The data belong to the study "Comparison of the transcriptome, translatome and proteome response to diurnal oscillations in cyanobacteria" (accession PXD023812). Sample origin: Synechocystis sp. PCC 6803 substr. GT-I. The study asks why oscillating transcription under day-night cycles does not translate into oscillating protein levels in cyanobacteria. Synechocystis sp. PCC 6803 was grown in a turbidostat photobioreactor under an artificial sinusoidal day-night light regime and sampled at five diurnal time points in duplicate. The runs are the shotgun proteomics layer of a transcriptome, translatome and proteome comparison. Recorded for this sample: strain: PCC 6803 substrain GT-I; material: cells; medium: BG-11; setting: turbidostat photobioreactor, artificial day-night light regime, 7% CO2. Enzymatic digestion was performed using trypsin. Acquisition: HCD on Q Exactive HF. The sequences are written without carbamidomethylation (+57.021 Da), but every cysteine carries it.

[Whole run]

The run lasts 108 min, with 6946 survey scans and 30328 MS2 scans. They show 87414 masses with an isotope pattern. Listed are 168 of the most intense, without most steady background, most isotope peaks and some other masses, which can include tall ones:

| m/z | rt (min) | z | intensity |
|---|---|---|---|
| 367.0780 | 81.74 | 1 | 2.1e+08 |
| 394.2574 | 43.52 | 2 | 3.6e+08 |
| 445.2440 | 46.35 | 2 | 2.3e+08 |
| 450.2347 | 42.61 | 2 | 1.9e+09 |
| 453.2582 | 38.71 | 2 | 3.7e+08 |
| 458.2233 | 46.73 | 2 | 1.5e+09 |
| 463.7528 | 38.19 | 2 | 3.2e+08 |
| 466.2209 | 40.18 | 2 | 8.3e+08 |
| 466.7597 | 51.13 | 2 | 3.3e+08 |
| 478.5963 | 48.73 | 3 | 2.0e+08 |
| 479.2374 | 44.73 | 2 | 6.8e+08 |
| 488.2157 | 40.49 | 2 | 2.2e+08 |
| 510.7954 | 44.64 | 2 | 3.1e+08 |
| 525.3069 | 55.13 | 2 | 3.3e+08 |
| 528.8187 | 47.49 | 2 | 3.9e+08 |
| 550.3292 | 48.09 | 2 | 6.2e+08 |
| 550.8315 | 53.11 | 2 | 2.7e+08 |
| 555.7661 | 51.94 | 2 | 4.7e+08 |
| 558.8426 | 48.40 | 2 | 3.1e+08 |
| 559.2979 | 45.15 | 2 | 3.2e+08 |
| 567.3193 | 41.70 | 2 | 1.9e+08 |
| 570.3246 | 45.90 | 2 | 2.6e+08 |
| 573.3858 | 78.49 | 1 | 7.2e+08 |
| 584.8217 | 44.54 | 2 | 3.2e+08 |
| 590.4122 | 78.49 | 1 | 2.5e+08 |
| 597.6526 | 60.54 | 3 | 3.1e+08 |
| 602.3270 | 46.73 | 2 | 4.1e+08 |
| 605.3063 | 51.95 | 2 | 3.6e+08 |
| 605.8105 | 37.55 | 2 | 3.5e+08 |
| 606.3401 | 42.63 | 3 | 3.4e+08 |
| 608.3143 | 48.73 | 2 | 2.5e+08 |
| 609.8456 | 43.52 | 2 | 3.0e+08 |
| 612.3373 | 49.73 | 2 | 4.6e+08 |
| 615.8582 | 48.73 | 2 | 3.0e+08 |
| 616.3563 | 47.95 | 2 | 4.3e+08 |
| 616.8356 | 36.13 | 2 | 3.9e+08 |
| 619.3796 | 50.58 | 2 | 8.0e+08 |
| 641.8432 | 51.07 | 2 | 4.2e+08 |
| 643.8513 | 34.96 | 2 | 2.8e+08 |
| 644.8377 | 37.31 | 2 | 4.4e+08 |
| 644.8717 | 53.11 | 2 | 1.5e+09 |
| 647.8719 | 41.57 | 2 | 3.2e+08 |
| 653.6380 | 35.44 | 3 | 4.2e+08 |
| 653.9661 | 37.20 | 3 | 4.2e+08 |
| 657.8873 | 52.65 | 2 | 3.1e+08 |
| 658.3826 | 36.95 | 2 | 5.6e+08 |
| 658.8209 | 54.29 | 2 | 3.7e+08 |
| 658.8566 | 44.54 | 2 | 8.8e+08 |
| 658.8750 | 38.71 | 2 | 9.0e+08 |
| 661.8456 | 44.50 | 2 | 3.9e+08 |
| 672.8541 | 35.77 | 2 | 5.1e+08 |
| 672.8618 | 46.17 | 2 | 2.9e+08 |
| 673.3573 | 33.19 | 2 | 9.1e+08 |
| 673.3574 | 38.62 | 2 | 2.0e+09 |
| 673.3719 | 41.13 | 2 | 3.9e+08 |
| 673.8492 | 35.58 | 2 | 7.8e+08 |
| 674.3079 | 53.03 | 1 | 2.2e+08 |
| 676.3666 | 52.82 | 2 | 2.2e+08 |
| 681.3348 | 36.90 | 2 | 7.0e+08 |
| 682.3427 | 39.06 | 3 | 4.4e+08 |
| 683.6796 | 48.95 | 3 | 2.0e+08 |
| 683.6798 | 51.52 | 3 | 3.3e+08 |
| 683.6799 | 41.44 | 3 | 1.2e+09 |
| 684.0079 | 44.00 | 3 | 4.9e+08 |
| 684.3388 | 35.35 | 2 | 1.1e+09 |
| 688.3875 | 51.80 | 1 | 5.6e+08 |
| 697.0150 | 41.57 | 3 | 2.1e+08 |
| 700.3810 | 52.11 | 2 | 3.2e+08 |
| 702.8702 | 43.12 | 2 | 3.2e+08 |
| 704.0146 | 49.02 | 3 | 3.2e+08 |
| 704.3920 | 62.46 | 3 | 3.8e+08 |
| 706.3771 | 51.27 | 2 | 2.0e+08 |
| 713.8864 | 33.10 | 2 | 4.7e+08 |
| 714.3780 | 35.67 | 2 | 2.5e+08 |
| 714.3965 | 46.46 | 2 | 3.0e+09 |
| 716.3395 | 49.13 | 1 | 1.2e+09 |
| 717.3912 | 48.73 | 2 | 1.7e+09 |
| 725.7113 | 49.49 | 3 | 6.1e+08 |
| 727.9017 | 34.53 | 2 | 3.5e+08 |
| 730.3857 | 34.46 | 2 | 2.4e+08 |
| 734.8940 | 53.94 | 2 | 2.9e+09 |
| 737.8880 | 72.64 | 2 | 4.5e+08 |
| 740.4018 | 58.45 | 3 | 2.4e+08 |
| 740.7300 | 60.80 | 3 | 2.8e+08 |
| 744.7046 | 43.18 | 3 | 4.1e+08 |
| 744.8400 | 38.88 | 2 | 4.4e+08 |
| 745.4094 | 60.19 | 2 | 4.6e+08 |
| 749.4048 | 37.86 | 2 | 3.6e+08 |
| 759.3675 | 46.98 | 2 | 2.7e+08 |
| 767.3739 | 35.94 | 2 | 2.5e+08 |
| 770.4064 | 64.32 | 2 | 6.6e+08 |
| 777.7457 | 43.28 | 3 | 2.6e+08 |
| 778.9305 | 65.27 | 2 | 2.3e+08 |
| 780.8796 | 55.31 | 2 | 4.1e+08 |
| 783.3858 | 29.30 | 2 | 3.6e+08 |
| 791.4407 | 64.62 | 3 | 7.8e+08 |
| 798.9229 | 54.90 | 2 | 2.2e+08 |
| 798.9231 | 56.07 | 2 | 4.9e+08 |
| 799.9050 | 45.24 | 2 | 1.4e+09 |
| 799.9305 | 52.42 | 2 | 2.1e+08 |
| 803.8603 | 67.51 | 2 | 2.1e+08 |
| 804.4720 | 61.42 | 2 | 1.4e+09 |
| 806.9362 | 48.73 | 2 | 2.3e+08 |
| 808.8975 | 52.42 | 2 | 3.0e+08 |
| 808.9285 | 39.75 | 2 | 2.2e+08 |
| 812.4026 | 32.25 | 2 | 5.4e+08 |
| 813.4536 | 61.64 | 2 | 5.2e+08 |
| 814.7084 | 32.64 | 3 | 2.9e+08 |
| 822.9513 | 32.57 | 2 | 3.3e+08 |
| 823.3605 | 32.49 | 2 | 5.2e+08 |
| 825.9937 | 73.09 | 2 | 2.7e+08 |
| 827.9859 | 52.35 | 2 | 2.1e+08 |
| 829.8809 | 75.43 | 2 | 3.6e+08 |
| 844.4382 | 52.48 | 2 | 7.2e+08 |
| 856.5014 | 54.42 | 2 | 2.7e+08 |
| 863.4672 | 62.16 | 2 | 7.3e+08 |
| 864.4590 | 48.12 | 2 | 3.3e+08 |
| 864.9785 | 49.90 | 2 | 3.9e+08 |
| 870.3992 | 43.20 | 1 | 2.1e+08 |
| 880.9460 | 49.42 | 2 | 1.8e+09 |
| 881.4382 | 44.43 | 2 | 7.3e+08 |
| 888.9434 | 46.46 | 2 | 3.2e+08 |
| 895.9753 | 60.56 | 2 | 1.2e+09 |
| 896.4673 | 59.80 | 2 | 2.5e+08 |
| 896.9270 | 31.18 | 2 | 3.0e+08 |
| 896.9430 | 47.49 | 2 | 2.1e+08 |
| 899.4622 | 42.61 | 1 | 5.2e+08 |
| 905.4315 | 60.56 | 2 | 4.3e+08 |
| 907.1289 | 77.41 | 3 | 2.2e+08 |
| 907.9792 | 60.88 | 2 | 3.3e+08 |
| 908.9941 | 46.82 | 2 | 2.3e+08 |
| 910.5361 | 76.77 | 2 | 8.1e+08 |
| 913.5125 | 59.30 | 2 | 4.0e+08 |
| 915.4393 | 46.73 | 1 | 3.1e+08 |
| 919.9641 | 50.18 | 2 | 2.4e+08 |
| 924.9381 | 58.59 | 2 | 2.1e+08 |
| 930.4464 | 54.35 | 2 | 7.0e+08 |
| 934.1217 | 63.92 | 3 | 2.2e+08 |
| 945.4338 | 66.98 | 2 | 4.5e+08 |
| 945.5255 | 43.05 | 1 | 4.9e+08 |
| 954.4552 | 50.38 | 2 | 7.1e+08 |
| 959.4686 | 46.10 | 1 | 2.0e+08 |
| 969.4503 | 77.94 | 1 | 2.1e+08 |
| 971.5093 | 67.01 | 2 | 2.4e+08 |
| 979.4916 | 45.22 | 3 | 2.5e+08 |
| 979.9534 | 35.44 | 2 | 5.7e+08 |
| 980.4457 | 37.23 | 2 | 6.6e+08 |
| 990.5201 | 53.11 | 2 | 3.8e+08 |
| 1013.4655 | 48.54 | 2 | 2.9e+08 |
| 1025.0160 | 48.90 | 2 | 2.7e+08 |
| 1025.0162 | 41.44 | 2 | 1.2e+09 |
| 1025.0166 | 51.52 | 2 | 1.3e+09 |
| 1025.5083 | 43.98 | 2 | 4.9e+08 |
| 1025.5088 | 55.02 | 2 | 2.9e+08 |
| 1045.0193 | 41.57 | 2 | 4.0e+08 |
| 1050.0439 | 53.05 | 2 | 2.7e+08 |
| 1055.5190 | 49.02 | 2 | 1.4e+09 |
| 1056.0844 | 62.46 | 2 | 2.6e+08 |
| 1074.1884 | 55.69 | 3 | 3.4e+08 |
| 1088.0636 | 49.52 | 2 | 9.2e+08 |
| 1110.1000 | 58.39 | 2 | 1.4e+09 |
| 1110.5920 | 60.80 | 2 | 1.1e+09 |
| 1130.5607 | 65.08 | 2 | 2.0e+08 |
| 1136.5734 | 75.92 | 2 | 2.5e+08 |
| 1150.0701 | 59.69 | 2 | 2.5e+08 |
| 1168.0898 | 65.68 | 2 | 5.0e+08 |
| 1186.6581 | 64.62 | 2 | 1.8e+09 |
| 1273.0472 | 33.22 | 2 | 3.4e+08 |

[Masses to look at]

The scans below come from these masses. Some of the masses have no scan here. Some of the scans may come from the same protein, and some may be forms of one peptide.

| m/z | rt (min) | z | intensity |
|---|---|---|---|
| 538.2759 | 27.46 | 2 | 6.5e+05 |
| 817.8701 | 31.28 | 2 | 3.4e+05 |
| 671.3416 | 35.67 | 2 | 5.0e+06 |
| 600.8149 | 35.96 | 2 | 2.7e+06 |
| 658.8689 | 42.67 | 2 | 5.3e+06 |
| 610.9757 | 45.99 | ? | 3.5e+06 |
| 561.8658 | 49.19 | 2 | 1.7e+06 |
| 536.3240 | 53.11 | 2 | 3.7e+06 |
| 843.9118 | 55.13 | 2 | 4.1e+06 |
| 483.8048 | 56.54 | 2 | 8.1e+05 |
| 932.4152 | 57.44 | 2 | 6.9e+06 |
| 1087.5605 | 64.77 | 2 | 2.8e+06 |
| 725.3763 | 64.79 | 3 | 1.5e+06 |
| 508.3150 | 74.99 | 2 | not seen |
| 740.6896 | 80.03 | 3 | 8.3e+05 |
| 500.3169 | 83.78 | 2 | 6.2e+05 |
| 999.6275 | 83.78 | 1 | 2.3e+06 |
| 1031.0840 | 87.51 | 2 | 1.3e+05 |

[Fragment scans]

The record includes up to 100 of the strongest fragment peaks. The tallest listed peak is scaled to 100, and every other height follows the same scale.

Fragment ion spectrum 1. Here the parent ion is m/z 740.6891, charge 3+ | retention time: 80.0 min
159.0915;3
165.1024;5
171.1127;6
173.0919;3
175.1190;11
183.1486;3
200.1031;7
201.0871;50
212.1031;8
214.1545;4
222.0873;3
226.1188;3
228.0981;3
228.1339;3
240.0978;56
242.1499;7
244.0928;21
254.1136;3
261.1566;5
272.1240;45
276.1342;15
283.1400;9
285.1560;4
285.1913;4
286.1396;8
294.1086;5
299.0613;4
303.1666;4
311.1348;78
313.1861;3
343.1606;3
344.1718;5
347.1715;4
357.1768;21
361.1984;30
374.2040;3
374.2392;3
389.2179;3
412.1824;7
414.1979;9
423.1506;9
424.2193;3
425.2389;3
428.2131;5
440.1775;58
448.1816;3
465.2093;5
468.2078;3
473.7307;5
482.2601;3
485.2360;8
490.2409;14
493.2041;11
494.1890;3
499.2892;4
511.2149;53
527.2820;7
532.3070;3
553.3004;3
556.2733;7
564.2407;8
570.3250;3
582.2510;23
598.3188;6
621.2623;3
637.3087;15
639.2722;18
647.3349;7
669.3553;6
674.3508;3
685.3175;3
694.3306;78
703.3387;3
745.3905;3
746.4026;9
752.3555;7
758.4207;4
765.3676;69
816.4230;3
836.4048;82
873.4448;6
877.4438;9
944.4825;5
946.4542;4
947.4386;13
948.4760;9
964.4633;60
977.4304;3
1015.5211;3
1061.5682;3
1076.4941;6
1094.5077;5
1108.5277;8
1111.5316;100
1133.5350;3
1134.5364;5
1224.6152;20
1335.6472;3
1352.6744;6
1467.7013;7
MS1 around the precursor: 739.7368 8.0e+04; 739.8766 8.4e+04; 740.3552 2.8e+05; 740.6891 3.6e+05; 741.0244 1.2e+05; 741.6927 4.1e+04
Annotated peaks: -
Candidate: no peptide assigned

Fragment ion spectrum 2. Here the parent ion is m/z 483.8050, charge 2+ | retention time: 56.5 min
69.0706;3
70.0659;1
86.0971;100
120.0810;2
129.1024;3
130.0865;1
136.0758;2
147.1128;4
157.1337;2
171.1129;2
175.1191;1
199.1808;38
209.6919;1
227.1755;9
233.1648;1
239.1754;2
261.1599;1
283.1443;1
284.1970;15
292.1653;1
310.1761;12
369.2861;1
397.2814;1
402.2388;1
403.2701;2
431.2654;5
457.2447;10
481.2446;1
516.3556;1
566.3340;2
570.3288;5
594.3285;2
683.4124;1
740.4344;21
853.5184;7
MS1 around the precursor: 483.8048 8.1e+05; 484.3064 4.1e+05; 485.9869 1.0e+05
Annotated peaks: 86.0971 (immonium L/I), 120.0810 (immonium F), 129.1024 (y1-H2O), 130.0865 (y1-NH3), 136.0758 (immonium Y), 147.1128 (y1), 171.1129 (internal LG), 199.1808 (a2), 227.1755 (b2), 233.1648 (internal LF-CO), 261.1599 (internal LF), 284.1970 (b3), 292.1653 (y2-H2O), 310.1761 (y2), 369.2861 (a4), 397.2814 (b4), 431.2654 (internal GLLF), 457.2447 (y3), 570.3288 (y4), 683.4124 (y5), 740.4344 (y6), 853.5184 (y7)
Candidate: ILGLLFYK
ID confidence: very high
Not ruled out: none

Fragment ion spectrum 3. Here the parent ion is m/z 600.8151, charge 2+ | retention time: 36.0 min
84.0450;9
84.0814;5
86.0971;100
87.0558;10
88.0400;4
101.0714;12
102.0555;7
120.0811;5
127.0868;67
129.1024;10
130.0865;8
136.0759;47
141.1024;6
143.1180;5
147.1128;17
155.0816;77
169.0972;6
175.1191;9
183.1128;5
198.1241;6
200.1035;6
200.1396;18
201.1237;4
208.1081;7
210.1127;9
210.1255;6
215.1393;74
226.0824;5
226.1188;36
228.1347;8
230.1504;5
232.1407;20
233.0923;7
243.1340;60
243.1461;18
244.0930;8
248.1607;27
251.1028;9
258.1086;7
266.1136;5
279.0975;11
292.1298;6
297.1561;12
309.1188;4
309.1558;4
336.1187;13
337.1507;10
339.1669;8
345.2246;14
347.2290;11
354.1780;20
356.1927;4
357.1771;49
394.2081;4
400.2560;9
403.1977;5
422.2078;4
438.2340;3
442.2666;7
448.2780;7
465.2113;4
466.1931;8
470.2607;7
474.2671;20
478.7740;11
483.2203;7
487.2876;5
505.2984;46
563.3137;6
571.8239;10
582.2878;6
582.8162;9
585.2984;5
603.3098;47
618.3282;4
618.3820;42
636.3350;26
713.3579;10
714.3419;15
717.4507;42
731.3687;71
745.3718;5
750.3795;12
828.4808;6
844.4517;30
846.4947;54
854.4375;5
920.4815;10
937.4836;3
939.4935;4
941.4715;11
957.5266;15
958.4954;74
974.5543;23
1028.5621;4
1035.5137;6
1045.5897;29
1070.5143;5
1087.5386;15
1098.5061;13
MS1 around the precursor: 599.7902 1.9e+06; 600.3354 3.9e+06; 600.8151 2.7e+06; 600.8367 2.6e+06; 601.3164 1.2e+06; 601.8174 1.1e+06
Annotated peaks: 84.0450 (immonium E-H2O), 86.0971 (immonium L/I), 87.0558 (immonium N), 101.0714 (immonium Q), 102.0555 (immonium E), 175.1191 (y1), 215.1393 (a2), 232.1407 (y2), 243.1340 (b2), 339.1669 (b3-H2O), 345.2246 (y3), 356.1927 (internal NLQ), 357.1771 (b3), 442.2666 (a4), 470.2607 (b4), 474.2671 (y4), 585.2984 (y5-H2O), 603.3098 (y5), 713.3579 (y6-H2O), 714.3419 (y6-NH3), 731.3687 (y6), 844.4517 (y7), 941.4715 (y8-NH3), 958.4954 (y8), 1070.5143 (y9-NH3), 1087.5386 (y9)
Candidate: LENLQEELGR
ID confidence: very high
Not ruled out: none
Apparently also in the isolation window: GPAQEVIGTVTK, 2+, precursor 600.34. Ions: 147.1128 (y1), 155.0816 (b2), 226.1188 (b3), 248.1607 (y2), 347.2290 (y3), 354.1780 (b4), 448.2780 (y4), 483.2203 (b5), 505.2984 (y5), 582.2878 (b6), 618.3820 (y6), 717.4507 (y7), 846.4947 (y8), 974.5543 (y9), 1045.5897 (y10)

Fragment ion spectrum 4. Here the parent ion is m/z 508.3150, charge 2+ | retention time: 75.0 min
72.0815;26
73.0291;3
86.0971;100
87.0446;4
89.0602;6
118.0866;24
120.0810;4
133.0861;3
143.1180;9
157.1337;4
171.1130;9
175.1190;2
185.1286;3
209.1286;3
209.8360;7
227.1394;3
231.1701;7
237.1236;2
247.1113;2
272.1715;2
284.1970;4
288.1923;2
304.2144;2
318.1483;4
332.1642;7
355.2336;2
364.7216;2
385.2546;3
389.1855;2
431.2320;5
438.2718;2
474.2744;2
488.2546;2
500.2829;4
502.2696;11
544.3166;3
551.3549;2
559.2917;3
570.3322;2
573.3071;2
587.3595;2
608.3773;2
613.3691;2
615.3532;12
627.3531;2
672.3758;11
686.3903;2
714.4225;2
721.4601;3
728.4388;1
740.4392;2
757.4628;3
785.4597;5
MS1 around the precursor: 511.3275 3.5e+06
Annotated peaks: 72.0815 (immonium V), 86.0971 (immonium L/I), 118.0866 (y1), 143.1180 (internal VA-CO), 157.1337 (a2), 171.1130 (internal VA), 185.1286 (b2), 231.1701 (y2), 247.1113 (internal M[Oxidation]V), 284.1970 (internal VAL), 288.1923 (y3), 318.1483 (internal M[Oxidation]VA), 332.1642 (b3), 355.2336 (internal ALLG), 431.2320 (b4), 438.2718 (b5-CH4SO), 474.2744 (a5), 502.2696 (b5), 551.3549 (b6-CH4SO), 587.3595 (a6), 615.3532 (b6), 721.4601 (b8-CH4SO), 728.4388 (b7), 757.4628 (a8), 785.4597 (b8)
Candidate: ALM[Oxidation]VALLGLV
ID confidence: very high
Not ruled out: none

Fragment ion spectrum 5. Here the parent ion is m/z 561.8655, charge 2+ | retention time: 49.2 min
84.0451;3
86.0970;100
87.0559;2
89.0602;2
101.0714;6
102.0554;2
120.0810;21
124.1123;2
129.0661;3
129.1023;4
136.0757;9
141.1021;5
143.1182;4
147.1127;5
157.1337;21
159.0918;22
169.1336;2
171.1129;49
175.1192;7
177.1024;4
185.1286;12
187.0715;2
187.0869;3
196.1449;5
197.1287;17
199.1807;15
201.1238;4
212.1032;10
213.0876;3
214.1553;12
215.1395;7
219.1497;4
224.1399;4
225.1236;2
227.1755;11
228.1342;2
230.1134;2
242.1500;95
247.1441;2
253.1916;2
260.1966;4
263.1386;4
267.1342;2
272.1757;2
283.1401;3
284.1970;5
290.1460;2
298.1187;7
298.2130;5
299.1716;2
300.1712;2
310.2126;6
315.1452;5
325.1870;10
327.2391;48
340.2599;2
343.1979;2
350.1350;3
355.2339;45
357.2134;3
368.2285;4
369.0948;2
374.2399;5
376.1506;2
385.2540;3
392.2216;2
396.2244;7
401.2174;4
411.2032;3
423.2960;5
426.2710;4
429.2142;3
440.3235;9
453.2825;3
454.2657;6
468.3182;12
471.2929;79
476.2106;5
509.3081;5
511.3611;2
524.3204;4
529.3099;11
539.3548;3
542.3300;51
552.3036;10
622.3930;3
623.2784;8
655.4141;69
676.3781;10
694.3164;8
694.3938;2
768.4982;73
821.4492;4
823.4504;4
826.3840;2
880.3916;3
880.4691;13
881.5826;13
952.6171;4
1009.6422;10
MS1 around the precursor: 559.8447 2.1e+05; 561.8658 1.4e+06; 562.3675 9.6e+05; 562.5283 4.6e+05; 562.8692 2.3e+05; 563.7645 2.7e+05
Annotated peaks: 86.0970 (immonium L/I), 87.0559 (immonium N), 101.0714 (internal GA-CO), 129.0661 (internal GA), 129.1023 (y1-H2O), 143.1182 (a2), 147.1127 (y1), 157.1337 (internal AI-CO), 171.1129 (b2), 185.1286 (internal AI), 199.1807 (internal II-CO), 212.1032 (internal PN), 214.1553 (a3), 224.1399 (b3-H2O), 227.1755 (internal II), 228.1342 (internal NL), 242.1500 (b3), 260.1966 (y2), 283.1401 (internal APN), 298.2130 (internal AII), 325.1870 (internal PNL), 327.2391 (a4), 340.2599 (internal IIL), 355.2339 (b4), 357.2134 (y3-NH3), 374.2399 (y3), 396.2244 (internal LAPN), 440.3235 (a5), 453.2825 (y4-H2O), 454.2657 (y4-NH3), 468.3182 (b5), 471.2929 (y4), 542.3300 (y5), 655.4141 (y6), 768.4982 (y7), 881.5826 (y8), 952.6171 (y9), 1009.6422 (y10)
Candidate: LGAIILAPNLK
ID confidence: very high
Not ruled out: none

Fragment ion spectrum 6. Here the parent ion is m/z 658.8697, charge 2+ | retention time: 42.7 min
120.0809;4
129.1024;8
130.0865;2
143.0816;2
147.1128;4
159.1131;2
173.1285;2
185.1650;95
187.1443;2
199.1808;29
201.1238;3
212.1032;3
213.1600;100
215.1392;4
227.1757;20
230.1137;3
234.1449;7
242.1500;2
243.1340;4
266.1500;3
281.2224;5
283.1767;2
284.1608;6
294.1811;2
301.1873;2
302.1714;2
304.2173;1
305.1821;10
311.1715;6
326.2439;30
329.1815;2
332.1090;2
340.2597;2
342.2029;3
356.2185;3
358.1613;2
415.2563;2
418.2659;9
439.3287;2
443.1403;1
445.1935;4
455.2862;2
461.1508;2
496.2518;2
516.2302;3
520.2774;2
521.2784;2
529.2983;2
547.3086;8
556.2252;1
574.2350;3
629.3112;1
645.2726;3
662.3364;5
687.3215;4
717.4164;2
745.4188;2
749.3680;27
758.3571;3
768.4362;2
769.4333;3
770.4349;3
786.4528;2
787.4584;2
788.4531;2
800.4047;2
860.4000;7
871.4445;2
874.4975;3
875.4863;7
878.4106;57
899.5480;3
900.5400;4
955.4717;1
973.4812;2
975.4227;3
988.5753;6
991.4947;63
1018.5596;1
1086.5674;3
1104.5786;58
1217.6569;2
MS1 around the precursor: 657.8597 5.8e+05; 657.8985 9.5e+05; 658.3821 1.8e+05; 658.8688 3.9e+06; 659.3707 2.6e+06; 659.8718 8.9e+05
Annotated peaks: 129.1024 (y1-H2O), 130.0865 (y1-NH3), 147.1128 (y1), 185.1650 (a2), 199.1808 (internal II-CO), 213.1600 (b2), 215.1392 (internal LE-CO), 227.1757 (internal II), 234.1449 (y2), 243.1340 (internal LE), 305.1821 (y3), 326.2439 (b3), 332.1090 (internal ESD), 340.2597 (internal IIL), 356.2185 (internal ILE), 358.1613 (internal DEL), 418.2659 (y4), 439.3287 (b4), 445.1935 (internal LESD), 461.1508 (internal ESDE), 496.2518 (y9(2+)), 529.2983 (y5-H2O), 547.3086 (y5), 662.3364 (y6), 749.3680 (y7), 770.4349 (b7), 860.4000 (y8-H2O), 878.4106 (y8), 973.4812 (y9-H2O), 991.4947 (y9), 1086.5674 (y10-H2O), 1104.5786 (y10), 1217.6569 (y11)
Candidate: VIILESDELASK
ID confidence: very high
Not ruled out: none

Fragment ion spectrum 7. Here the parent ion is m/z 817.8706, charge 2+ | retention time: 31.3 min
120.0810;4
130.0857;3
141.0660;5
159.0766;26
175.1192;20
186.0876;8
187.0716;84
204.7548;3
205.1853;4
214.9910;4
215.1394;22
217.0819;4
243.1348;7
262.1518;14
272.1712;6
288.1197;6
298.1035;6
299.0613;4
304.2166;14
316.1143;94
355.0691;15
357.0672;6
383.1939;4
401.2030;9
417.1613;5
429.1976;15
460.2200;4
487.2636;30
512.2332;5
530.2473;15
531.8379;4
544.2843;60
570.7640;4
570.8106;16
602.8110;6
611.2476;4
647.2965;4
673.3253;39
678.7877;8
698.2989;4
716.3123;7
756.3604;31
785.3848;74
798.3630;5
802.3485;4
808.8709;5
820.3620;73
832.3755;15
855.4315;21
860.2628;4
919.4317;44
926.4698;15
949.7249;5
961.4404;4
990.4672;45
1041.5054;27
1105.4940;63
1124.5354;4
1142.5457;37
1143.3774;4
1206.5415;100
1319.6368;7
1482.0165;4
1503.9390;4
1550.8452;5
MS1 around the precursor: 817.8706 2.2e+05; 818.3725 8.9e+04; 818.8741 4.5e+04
Annotated peaks: 159.0766 (a2), 175.1192 (y1), 187.0716 (b2), 215.1394 (internal IT), 217.0819 (internal TD), 243.1348 (internal EI), 262.1518 (y2), 288.1197 (a3), 298.1035 (b3-H2O), 316.1143 (b3), 401.2030 (a4), 429.1976 (b4), 460.2200 (y8(2+)), 487.2636 (y4), 512.2332 (b5-H2O), 530.2473 (b5), 544.2843 (y5), 673.3253 (y6), 698.2989 (b7-H2O), 716.3123 (b7), 756.3604 (y7-CH4SO), 802.3485 (y7-H2O), 808.8709 (prec-H2O(2+)), 820.3620 (y7), 855.4315 (y8-CH4SO), 919.4317 (y8), 926.4698 (y9-CH4SO), 990.4672 (y9), 1105.4940 (y10), 1142.5457 (y11-CH4SO), 1206.5415 (y11), 1319.6368 (y12)
Candidate: GEEITDAVM[Oxidation]EGPQSR
ID confidence: very high
Not ruled out: none

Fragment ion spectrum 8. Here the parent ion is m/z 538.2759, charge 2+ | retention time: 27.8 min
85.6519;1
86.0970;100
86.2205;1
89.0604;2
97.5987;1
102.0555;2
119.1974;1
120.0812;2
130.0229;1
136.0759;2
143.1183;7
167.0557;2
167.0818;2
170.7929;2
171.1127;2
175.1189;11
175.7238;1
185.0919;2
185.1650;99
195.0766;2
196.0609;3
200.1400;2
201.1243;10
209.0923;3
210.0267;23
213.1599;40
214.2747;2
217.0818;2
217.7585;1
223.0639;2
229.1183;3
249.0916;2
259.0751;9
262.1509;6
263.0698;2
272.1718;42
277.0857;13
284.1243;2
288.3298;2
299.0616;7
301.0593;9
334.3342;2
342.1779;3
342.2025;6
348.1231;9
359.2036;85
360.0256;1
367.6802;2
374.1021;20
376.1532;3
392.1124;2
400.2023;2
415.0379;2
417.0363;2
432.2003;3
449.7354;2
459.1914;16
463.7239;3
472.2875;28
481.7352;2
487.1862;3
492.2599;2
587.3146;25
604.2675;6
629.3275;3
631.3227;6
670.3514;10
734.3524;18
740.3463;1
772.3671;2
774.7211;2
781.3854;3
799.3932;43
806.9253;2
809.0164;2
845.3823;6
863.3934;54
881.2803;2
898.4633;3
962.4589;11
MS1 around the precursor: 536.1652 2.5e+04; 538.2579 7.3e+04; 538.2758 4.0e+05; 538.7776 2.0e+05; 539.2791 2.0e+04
Annotated peaks: 86.0970 (immonium L/I), 102.0555 (immonium E), 167.0818 (internal PS-H2O), 175.1189 (y1), 185.0919 (internal PS), 185.1650 (a2), 201.1243 (internal VE-CO), 213.1599 (b2), 229.1183 (internal VE), 249.0916 (internal EM[Oxidation]-CO), 259.0751 (internal EM[Oxidation]-H2O), 262.1509 (y2), 263.0698 (internal M[Oxidation]D), 277.0857 (internal EM[Oxidation]), 342.1779 (y3-NH3), 342.2025 (b3), 359.2036 (y3), 367.6802 (y6(2+)), 374.1021 (internal EM[Oxidation]D-H2O), 376.1532 (internal VEM[Oxidation]), 392.1124 (internal EM[Oxidation]D), 400.2023 (y7-CH4SO(2+)), 432.2003 (y7(2+)), 449.7354 (y8-CH4SO(2+)), 472.2875 (y4), 481.7352 (y8(2+)), 587.3146 (y5), 604.2675 (b5), 670.3514 (y6-CH4SO), 734.3524 (y6), 799.3932 (y7-CH4SO), 845.3823 (y7-H2O), 863.3934 (y7), 898.4633 (y8-CH4SO), 962.4589 (y8)
Candidate: IVEM[Oxidation]DIPSR
ID confidence: very high
Not ruled out: none

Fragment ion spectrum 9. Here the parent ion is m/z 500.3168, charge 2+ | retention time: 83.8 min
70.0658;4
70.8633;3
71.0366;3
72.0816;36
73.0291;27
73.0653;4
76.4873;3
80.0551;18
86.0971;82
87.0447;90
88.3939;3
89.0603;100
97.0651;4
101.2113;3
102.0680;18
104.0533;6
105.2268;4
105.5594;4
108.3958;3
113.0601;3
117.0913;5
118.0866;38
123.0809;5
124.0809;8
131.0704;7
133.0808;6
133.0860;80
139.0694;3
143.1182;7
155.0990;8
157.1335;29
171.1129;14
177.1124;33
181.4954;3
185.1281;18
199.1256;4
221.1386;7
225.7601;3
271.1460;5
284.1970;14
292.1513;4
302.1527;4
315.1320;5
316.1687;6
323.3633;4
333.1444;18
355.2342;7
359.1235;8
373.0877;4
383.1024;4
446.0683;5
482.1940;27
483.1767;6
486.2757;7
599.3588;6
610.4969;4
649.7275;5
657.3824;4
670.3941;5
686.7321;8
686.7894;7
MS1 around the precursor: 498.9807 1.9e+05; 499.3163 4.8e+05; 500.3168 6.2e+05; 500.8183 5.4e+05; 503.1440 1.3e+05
Relative to scan 4, this peptide measures about 16.00 Da lighter. Recurring here: that scan's b2 and y1. Moved by the same mass: that scan's b3 to 316.1687, b5 to 486.2757, b6 to 599.3588.
Annotated peaks: 72.0816 (immonium V), 86.0971 (immonium L/I), 104.0533 (immonium M), 118.0866 (y1), 157.1335 (a2), 185.1281 (b2), 284.1970 (internal VAL), 302.1527 (internal MVA), 316.1687 (b3), 355.2342 (internal ALLG), 486.2757 (b5), 599.3588 (b6)
Candidate: ALMVALLGLV
ID confidence: high
Not ruled out: none

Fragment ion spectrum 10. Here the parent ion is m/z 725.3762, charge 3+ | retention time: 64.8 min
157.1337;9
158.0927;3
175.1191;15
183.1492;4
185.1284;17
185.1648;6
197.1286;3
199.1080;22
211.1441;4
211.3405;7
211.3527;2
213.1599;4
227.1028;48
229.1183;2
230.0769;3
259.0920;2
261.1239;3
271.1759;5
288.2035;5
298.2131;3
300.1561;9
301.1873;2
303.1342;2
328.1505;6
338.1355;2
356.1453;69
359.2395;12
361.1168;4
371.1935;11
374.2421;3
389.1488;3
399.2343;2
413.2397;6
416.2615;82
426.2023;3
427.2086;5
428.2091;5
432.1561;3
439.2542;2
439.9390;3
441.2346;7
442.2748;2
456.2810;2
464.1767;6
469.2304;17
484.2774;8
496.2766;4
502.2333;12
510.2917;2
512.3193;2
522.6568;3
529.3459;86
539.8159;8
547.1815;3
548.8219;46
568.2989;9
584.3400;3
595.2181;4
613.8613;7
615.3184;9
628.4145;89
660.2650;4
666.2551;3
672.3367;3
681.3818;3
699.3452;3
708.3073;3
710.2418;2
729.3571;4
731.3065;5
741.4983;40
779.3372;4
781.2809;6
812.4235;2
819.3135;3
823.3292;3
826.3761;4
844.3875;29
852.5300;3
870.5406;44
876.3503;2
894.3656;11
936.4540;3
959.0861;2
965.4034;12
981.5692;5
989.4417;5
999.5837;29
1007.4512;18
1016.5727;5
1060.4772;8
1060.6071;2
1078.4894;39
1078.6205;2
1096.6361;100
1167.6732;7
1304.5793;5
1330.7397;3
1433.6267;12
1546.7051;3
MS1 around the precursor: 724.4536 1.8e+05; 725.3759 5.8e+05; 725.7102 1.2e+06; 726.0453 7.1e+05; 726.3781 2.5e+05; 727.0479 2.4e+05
Annotated peaks: 157.1337 (a2), 158.0927 (y1-NH3), 175.1191 (y1), 185.1284 (b2), 185.1648 (internal IV-CO), 199.1080 (internal PE-CO), 213.1599 (internal IV), 227.1028 (internal PE), 229.1183 (internal LD), 230.0769 (internal GGD), 259.0920 (internal EE), 271.1759 (y2-NH3), 288.2035 (y2), 298.2131 (b3), 300.1561 (internal ALD), 338.1355 (internal PEE-H2O), 356.1453 (internal PEE), 359.2395 (y3), 361.1168 (internal MGGD), 371.1935 (internal ALDA), 399.2343 (y4-NH3), 413.2397 (b4), 416.2615 (y4), 456.2810 (a5), 469.2304 (internal PEEI), 484.2774 (b5), 512.3193 (y5-NH3), 529.3459 (y5), 539.8159 (y10-H2O(2+)), 548.8219 (y10(2+)), 568.2989 (internal PEEIV), 584.3400 (y11(2+)), 615.3184 (b6), 628.4145 (y6), 672.3367 (b7), 681.3818 (internal PEEIVI), 729.3571 (b8), 741.4983 (y7), 826.3761 (b9-H2O), 844.3875 (b9), 852.5300 (y8-H2O), 870.5406 (y8), 981.5692 (y9-H2O), 989.4417 (b10-H2O), 999.5837 (y9), 1007.4512 (b10), 1060.4772 (b11-H2O), 1078.4894 (b11), 1078.6205 (y10-H2O), 1096.6361 (y10), 1167.6732 (y11), 1304.5793 (b13), 1330.7397 (y12), 1433.6267 (b14), 1546.7051 (b15)
Candidate: IALDAMGGDYAPEEIVIGAIR
ID confidence: very high
Not ruled out: none

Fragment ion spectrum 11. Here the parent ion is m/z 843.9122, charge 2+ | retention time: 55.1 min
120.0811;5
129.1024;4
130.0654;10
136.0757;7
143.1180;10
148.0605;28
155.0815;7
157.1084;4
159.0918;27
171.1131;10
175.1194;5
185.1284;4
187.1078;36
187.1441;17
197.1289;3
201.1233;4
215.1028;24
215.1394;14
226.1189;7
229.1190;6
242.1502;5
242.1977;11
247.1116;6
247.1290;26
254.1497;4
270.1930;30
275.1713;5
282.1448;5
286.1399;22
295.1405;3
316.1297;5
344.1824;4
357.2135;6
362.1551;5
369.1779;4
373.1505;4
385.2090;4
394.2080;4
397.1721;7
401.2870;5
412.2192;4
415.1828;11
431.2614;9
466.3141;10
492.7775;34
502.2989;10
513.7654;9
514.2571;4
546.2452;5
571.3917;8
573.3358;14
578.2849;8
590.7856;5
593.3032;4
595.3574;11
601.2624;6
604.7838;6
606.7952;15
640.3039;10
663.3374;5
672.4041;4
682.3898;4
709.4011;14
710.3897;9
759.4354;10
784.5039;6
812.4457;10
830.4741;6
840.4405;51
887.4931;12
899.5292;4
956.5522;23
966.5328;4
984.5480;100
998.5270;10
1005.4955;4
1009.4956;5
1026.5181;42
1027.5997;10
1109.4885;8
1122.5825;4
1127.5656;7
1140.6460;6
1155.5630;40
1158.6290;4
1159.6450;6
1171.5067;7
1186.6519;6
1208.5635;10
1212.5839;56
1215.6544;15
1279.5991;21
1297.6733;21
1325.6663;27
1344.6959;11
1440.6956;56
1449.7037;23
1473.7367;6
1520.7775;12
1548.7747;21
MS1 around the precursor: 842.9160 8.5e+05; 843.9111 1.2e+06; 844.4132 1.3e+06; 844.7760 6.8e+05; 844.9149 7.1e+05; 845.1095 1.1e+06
Annotated peaks: 148.0605 (y1), 159.0918 (immonium W), 229.1190 (y2-H2O), 242.1977 (a2), 247.1290 (y2), 270.1930 (b2), 286.1399 (internal GID), 362.1551 (y3), 373.1505 (internal WEG), 385.2090 (internal GIDV), 415.1828 (internal EGID), 466.3141 (b4), 513.7654 (b8(2+)), 578.2849 (b9(2+)), 595.3574 (b5), 606.7952 (b10(2+)), 663.3374 (b11(2+)), 709.4011 (b6), 812.4457 (a7), 840.4405 (b7), 998.5270 (a8), 1009.4956 (b8-NH3), 1026.5181 (b8), 1127.5656 (a9), 1155.5630 (b9), 1212.5839 (b10), 1297.6733 (a11), 1325.6663 (b11), 1440.6956 (b12)
Candidate: RIPVENMWEGIDVE
ID confidence: very high
Not ruled out: none

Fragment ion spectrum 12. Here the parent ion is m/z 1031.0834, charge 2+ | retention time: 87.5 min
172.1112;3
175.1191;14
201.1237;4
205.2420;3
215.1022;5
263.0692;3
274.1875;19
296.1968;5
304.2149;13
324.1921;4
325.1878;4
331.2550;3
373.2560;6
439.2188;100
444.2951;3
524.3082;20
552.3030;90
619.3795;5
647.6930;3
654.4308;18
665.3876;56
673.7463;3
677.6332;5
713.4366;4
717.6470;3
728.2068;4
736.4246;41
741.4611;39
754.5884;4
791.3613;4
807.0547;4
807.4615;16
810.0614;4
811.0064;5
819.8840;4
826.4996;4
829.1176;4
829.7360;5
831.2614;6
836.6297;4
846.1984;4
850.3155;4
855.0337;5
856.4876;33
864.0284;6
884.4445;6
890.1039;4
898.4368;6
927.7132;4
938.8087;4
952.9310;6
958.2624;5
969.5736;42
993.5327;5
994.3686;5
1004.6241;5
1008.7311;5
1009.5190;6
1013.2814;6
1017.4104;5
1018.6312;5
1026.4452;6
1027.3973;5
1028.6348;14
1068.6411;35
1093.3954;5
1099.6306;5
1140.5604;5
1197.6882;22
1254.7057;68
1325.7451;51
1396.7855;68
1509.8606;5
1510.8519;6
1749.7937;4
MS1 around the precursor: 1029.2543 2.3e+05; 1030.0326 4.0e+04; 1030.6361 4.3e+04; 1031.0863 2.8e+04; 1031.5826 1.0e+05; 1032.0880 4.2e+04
Annotated peaks: 175.1191 (y1), 215.1022 (internal VD), 274.1875 (y2), 296.1968 (a3), 324.1921 (b3), 373.2560 (y3), 439.2188 (b4), 444.2951 (y4), 524.3082 (a5), 552.3030 (b5), 654.4308 (y6), 665.3876 (b6), 736.4246 (b7), 741.4611 (y7), 807.4615 (b8), 856.4876 (y8), 969.5736 (y9), 993.5327 (b10), 1068.6411 (y10), 1197.6882 (y11), 1254.7057 (y12), 1325.7451 (y13), 1396.7855 (y14), 1509.8606 (y15), 1510.8519 (y15 M+1)
Candidate: [Gln->pyro-Glu]-QLVDLIAAGEVIDSPLAVVR
ID confidence: very high
Not ruled out: none

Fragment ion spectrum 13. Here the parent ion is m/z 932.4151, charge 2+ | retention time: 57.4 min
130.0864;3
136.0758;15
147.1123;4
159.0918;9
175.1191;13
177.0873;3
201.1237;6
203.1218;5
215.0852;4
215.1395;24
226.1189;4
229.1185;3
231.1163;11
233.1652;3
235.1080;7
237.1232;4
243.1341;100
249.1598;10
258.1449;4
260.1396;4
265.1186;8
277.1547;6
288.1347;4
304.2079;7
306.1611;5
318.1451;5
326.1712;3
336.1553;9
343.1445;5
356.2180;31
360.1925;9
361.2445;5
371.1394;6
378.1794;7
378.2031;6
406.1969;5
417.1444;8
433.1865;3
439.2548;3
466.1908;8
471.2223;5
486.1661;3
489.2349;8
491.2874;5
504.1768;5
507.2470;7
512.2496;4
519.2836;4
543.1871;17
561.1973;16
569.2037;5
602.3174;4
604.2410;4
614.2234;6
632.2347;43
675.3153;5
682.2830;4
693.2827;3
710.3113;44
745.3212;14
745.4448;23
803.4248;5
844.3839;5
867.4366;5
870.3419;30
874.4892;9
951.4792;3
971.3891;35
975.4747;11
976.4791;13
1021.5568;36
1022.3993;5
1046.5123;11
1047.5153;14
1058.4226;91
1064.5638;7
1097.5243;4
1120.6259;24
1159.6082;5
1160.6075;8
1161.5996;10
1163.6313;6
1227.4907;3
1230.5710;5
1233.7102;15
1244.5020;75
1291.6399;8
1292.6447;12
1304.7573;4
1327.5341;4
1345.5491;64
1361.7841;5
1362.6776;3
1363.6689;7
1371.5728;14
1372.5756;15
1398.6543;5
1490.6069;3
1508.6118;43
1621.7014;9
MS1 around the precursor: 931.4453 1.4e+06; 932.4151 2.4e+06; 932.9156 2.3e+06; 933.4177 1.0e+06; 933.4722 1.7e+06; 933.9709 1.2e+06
Annotated peaks: 136.0758 (immonium Y), 159.0918 (immonium W), 175.1191 (y1), 215.1395 (a2), 237.1232 (internal YT-CO), 243.1341 (b2), 249.1598 (internal IY-CO), 260.1396 (internal TW-CO), 265.1186 (internal YT), 277.1547 (internal IY), 288.1347 (internal TW), 306.1611 (y2), 356.2180 (b3), 360.1925 (internal IYT-H2O), 378.2031 (internal IYT), 406.1969 (internal EIY), 466.1908 (y3), 491.2874 (a4), 507.2470 (internal EIYT), 519.2836 (b4), 602.3174 (b5-H2O), 693.2827 (y5-NH3), 710.3113 (y5), 870.3419 (y6), 971.3891 (y7), 976.4791 (b8-H2O), 1058.4226 (y8), 1244.5020 (y9), 1327.5341 (y10-H2O), 1345.5491 (y10), 1490.6069 (y11-H2O), 1508.6118 (y11), 1621.7014 (y12)
Candidate: IEIYTWSTCPFCMR
ID confidence: very high
Not ruled out: none

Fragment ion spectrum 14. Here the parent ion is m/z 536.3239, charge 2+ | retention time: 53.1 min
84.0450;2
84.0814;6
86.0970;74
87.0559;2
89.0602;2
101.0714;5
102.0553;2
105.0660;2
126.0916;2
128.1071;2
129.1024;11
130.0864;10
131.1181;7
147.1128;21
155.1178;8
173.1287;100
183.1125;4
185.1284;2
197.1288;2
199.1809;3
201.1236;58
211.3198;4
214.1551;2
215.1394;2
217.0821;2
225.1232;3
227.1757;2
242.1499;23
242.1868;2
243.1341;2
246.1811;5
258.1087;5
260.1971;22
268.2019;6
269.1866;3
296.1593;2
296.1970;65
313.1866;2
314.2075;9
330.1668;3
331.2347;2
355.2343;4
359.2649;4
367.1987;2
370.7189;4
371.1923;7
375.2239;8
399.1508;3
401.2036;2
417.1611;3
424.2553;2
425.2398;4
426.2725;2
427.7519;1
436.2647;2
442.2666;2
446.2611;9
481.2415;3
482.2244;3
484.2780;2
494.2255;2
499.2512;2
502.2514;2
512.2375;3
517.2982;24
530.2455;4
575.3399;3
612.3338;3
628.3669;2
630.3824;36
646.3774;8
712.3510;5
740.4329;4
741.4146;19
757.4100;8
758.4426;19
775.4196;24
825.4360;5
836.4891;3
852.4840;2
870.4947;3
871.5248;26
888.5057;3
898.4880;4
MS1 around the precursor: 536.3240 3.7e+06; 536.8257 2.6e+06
Annotated peaks: 84.0450 (immonium Q-NH3), 84.0814 (immonium K-NH3), 86.0970 (immonium L/I), 101.0714 (immonium Q), 129.1024 (y1-H2O), 130.0864 (y1-NH3), 147.1128 (y1), 173.1287 (a2), 183.1125 (b2-H2O), 185.1284 (internal LA), 199.1809 (internal LL-CO), 201.1236 (b2), 214.1551 (internal LQ-CO), 227.1757 (internal LL), 242.1499 (internal LQ), 242.1868 (y2-H2O), 258.1087 (internal AAD), 260.1971 (y2), 296.1970 (b3-H2O), 313.1866 (internal QLA), 314.2075 (b3), 355.2343 (internal LLQ), 370.7189 (y7-H2O(2+)), 371.1923 (internal LAAD), 375.2239 (y3), 424.2553 (b4-H2O), 425.2398 (b4-NH3), 426.2725 (internal LQLA), 427.7519 (y8-NH3(2+)), 436.2647 (y8(2+)), 442.2666 (b4), 446.2611 (y4), 517.2982 (y5), 630.3824 (y6), 740.4329 (y7-H2O), 741.4146 (y7-NH3), 758.4426 (y7), 871.5248 (y8)
Candidate: SLLQLAADLK
ID confidence: very high
Not ruled out: none

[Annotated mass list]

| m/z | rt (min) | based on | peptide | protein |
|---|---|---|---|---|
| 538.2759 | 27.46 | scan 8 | IVEM[Oxidation]DIPSR | sll0209 |
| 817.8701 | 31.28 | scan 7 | GEEITDAVM[Oxidation]EGPQSR | argF |
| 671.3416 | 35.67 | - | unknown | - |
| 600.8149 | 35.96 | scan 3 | LENLQEELGR | sll0209 |
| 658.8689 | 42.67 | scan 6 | VIILESDELASK | Ssr1114 protein (P74580) |
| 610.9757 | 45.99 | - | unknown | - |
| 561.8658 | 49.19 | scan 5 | LGAIILAPNLK | plsX |
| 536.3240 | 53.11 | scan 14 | SLLQLAADLK | argF |
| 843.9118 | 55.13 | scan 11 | RIPVENMWEGIDVE | Ssr1114 protein (P74580) |
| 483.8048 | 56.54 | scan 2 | ILGLLFYK | argF |
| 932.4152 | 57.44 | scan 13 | IEIYTWSTCPFCMR | ssr2061 |
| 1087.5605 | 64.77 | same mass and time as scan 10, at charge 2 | IALDAMGGDYAPEEIVIGAIR | plsX |
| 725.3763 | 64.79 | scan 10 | IALDAMGGDYAPEEIVIGAIR | plsX |
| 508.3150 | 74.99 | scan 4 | ALM[Oxidation]VALLGLV | argF |
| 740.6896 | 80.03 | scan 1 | unknown | - |
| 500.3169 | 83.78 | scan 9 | ALMVALLGLV | argF |
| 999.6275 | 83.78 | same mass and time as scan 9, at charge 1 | ALMVALLGLV | argF |
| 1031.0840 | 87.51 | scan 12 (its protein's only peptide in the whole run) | [Gln->pyro-Glu]-QLVDLIAAGEVIDSPLAVVR | mutL (rests on one peptide) |

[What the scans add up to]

- Scans 2, 4, 7, 9 and 14: 4 peptides of Ornithine carbamoyltransferase (argF, Q55497). These scans cover residues 24-33, 44-51, 271-285 and 299-308 of its 308 residues.
- Scans 3 and 8: 2 peptides of Long-chain acyl-[acyl-carrier-protein] reductase (sll0209, Q55687). These scans cover residues 194-203 and 281-289 of its 340 residues.
- Scans 5 and 10: 2 peptides of Phosphate acyltransferase (plsX, P73950). These scans cover residues 8-28 and 265-275 of its 348 residues.
- Scans 6 and 11: 2 peptides of Ssr1114 protein (ssr1114, P74580). These scans cover residues 32-43 and 73-86 of its 86 residues.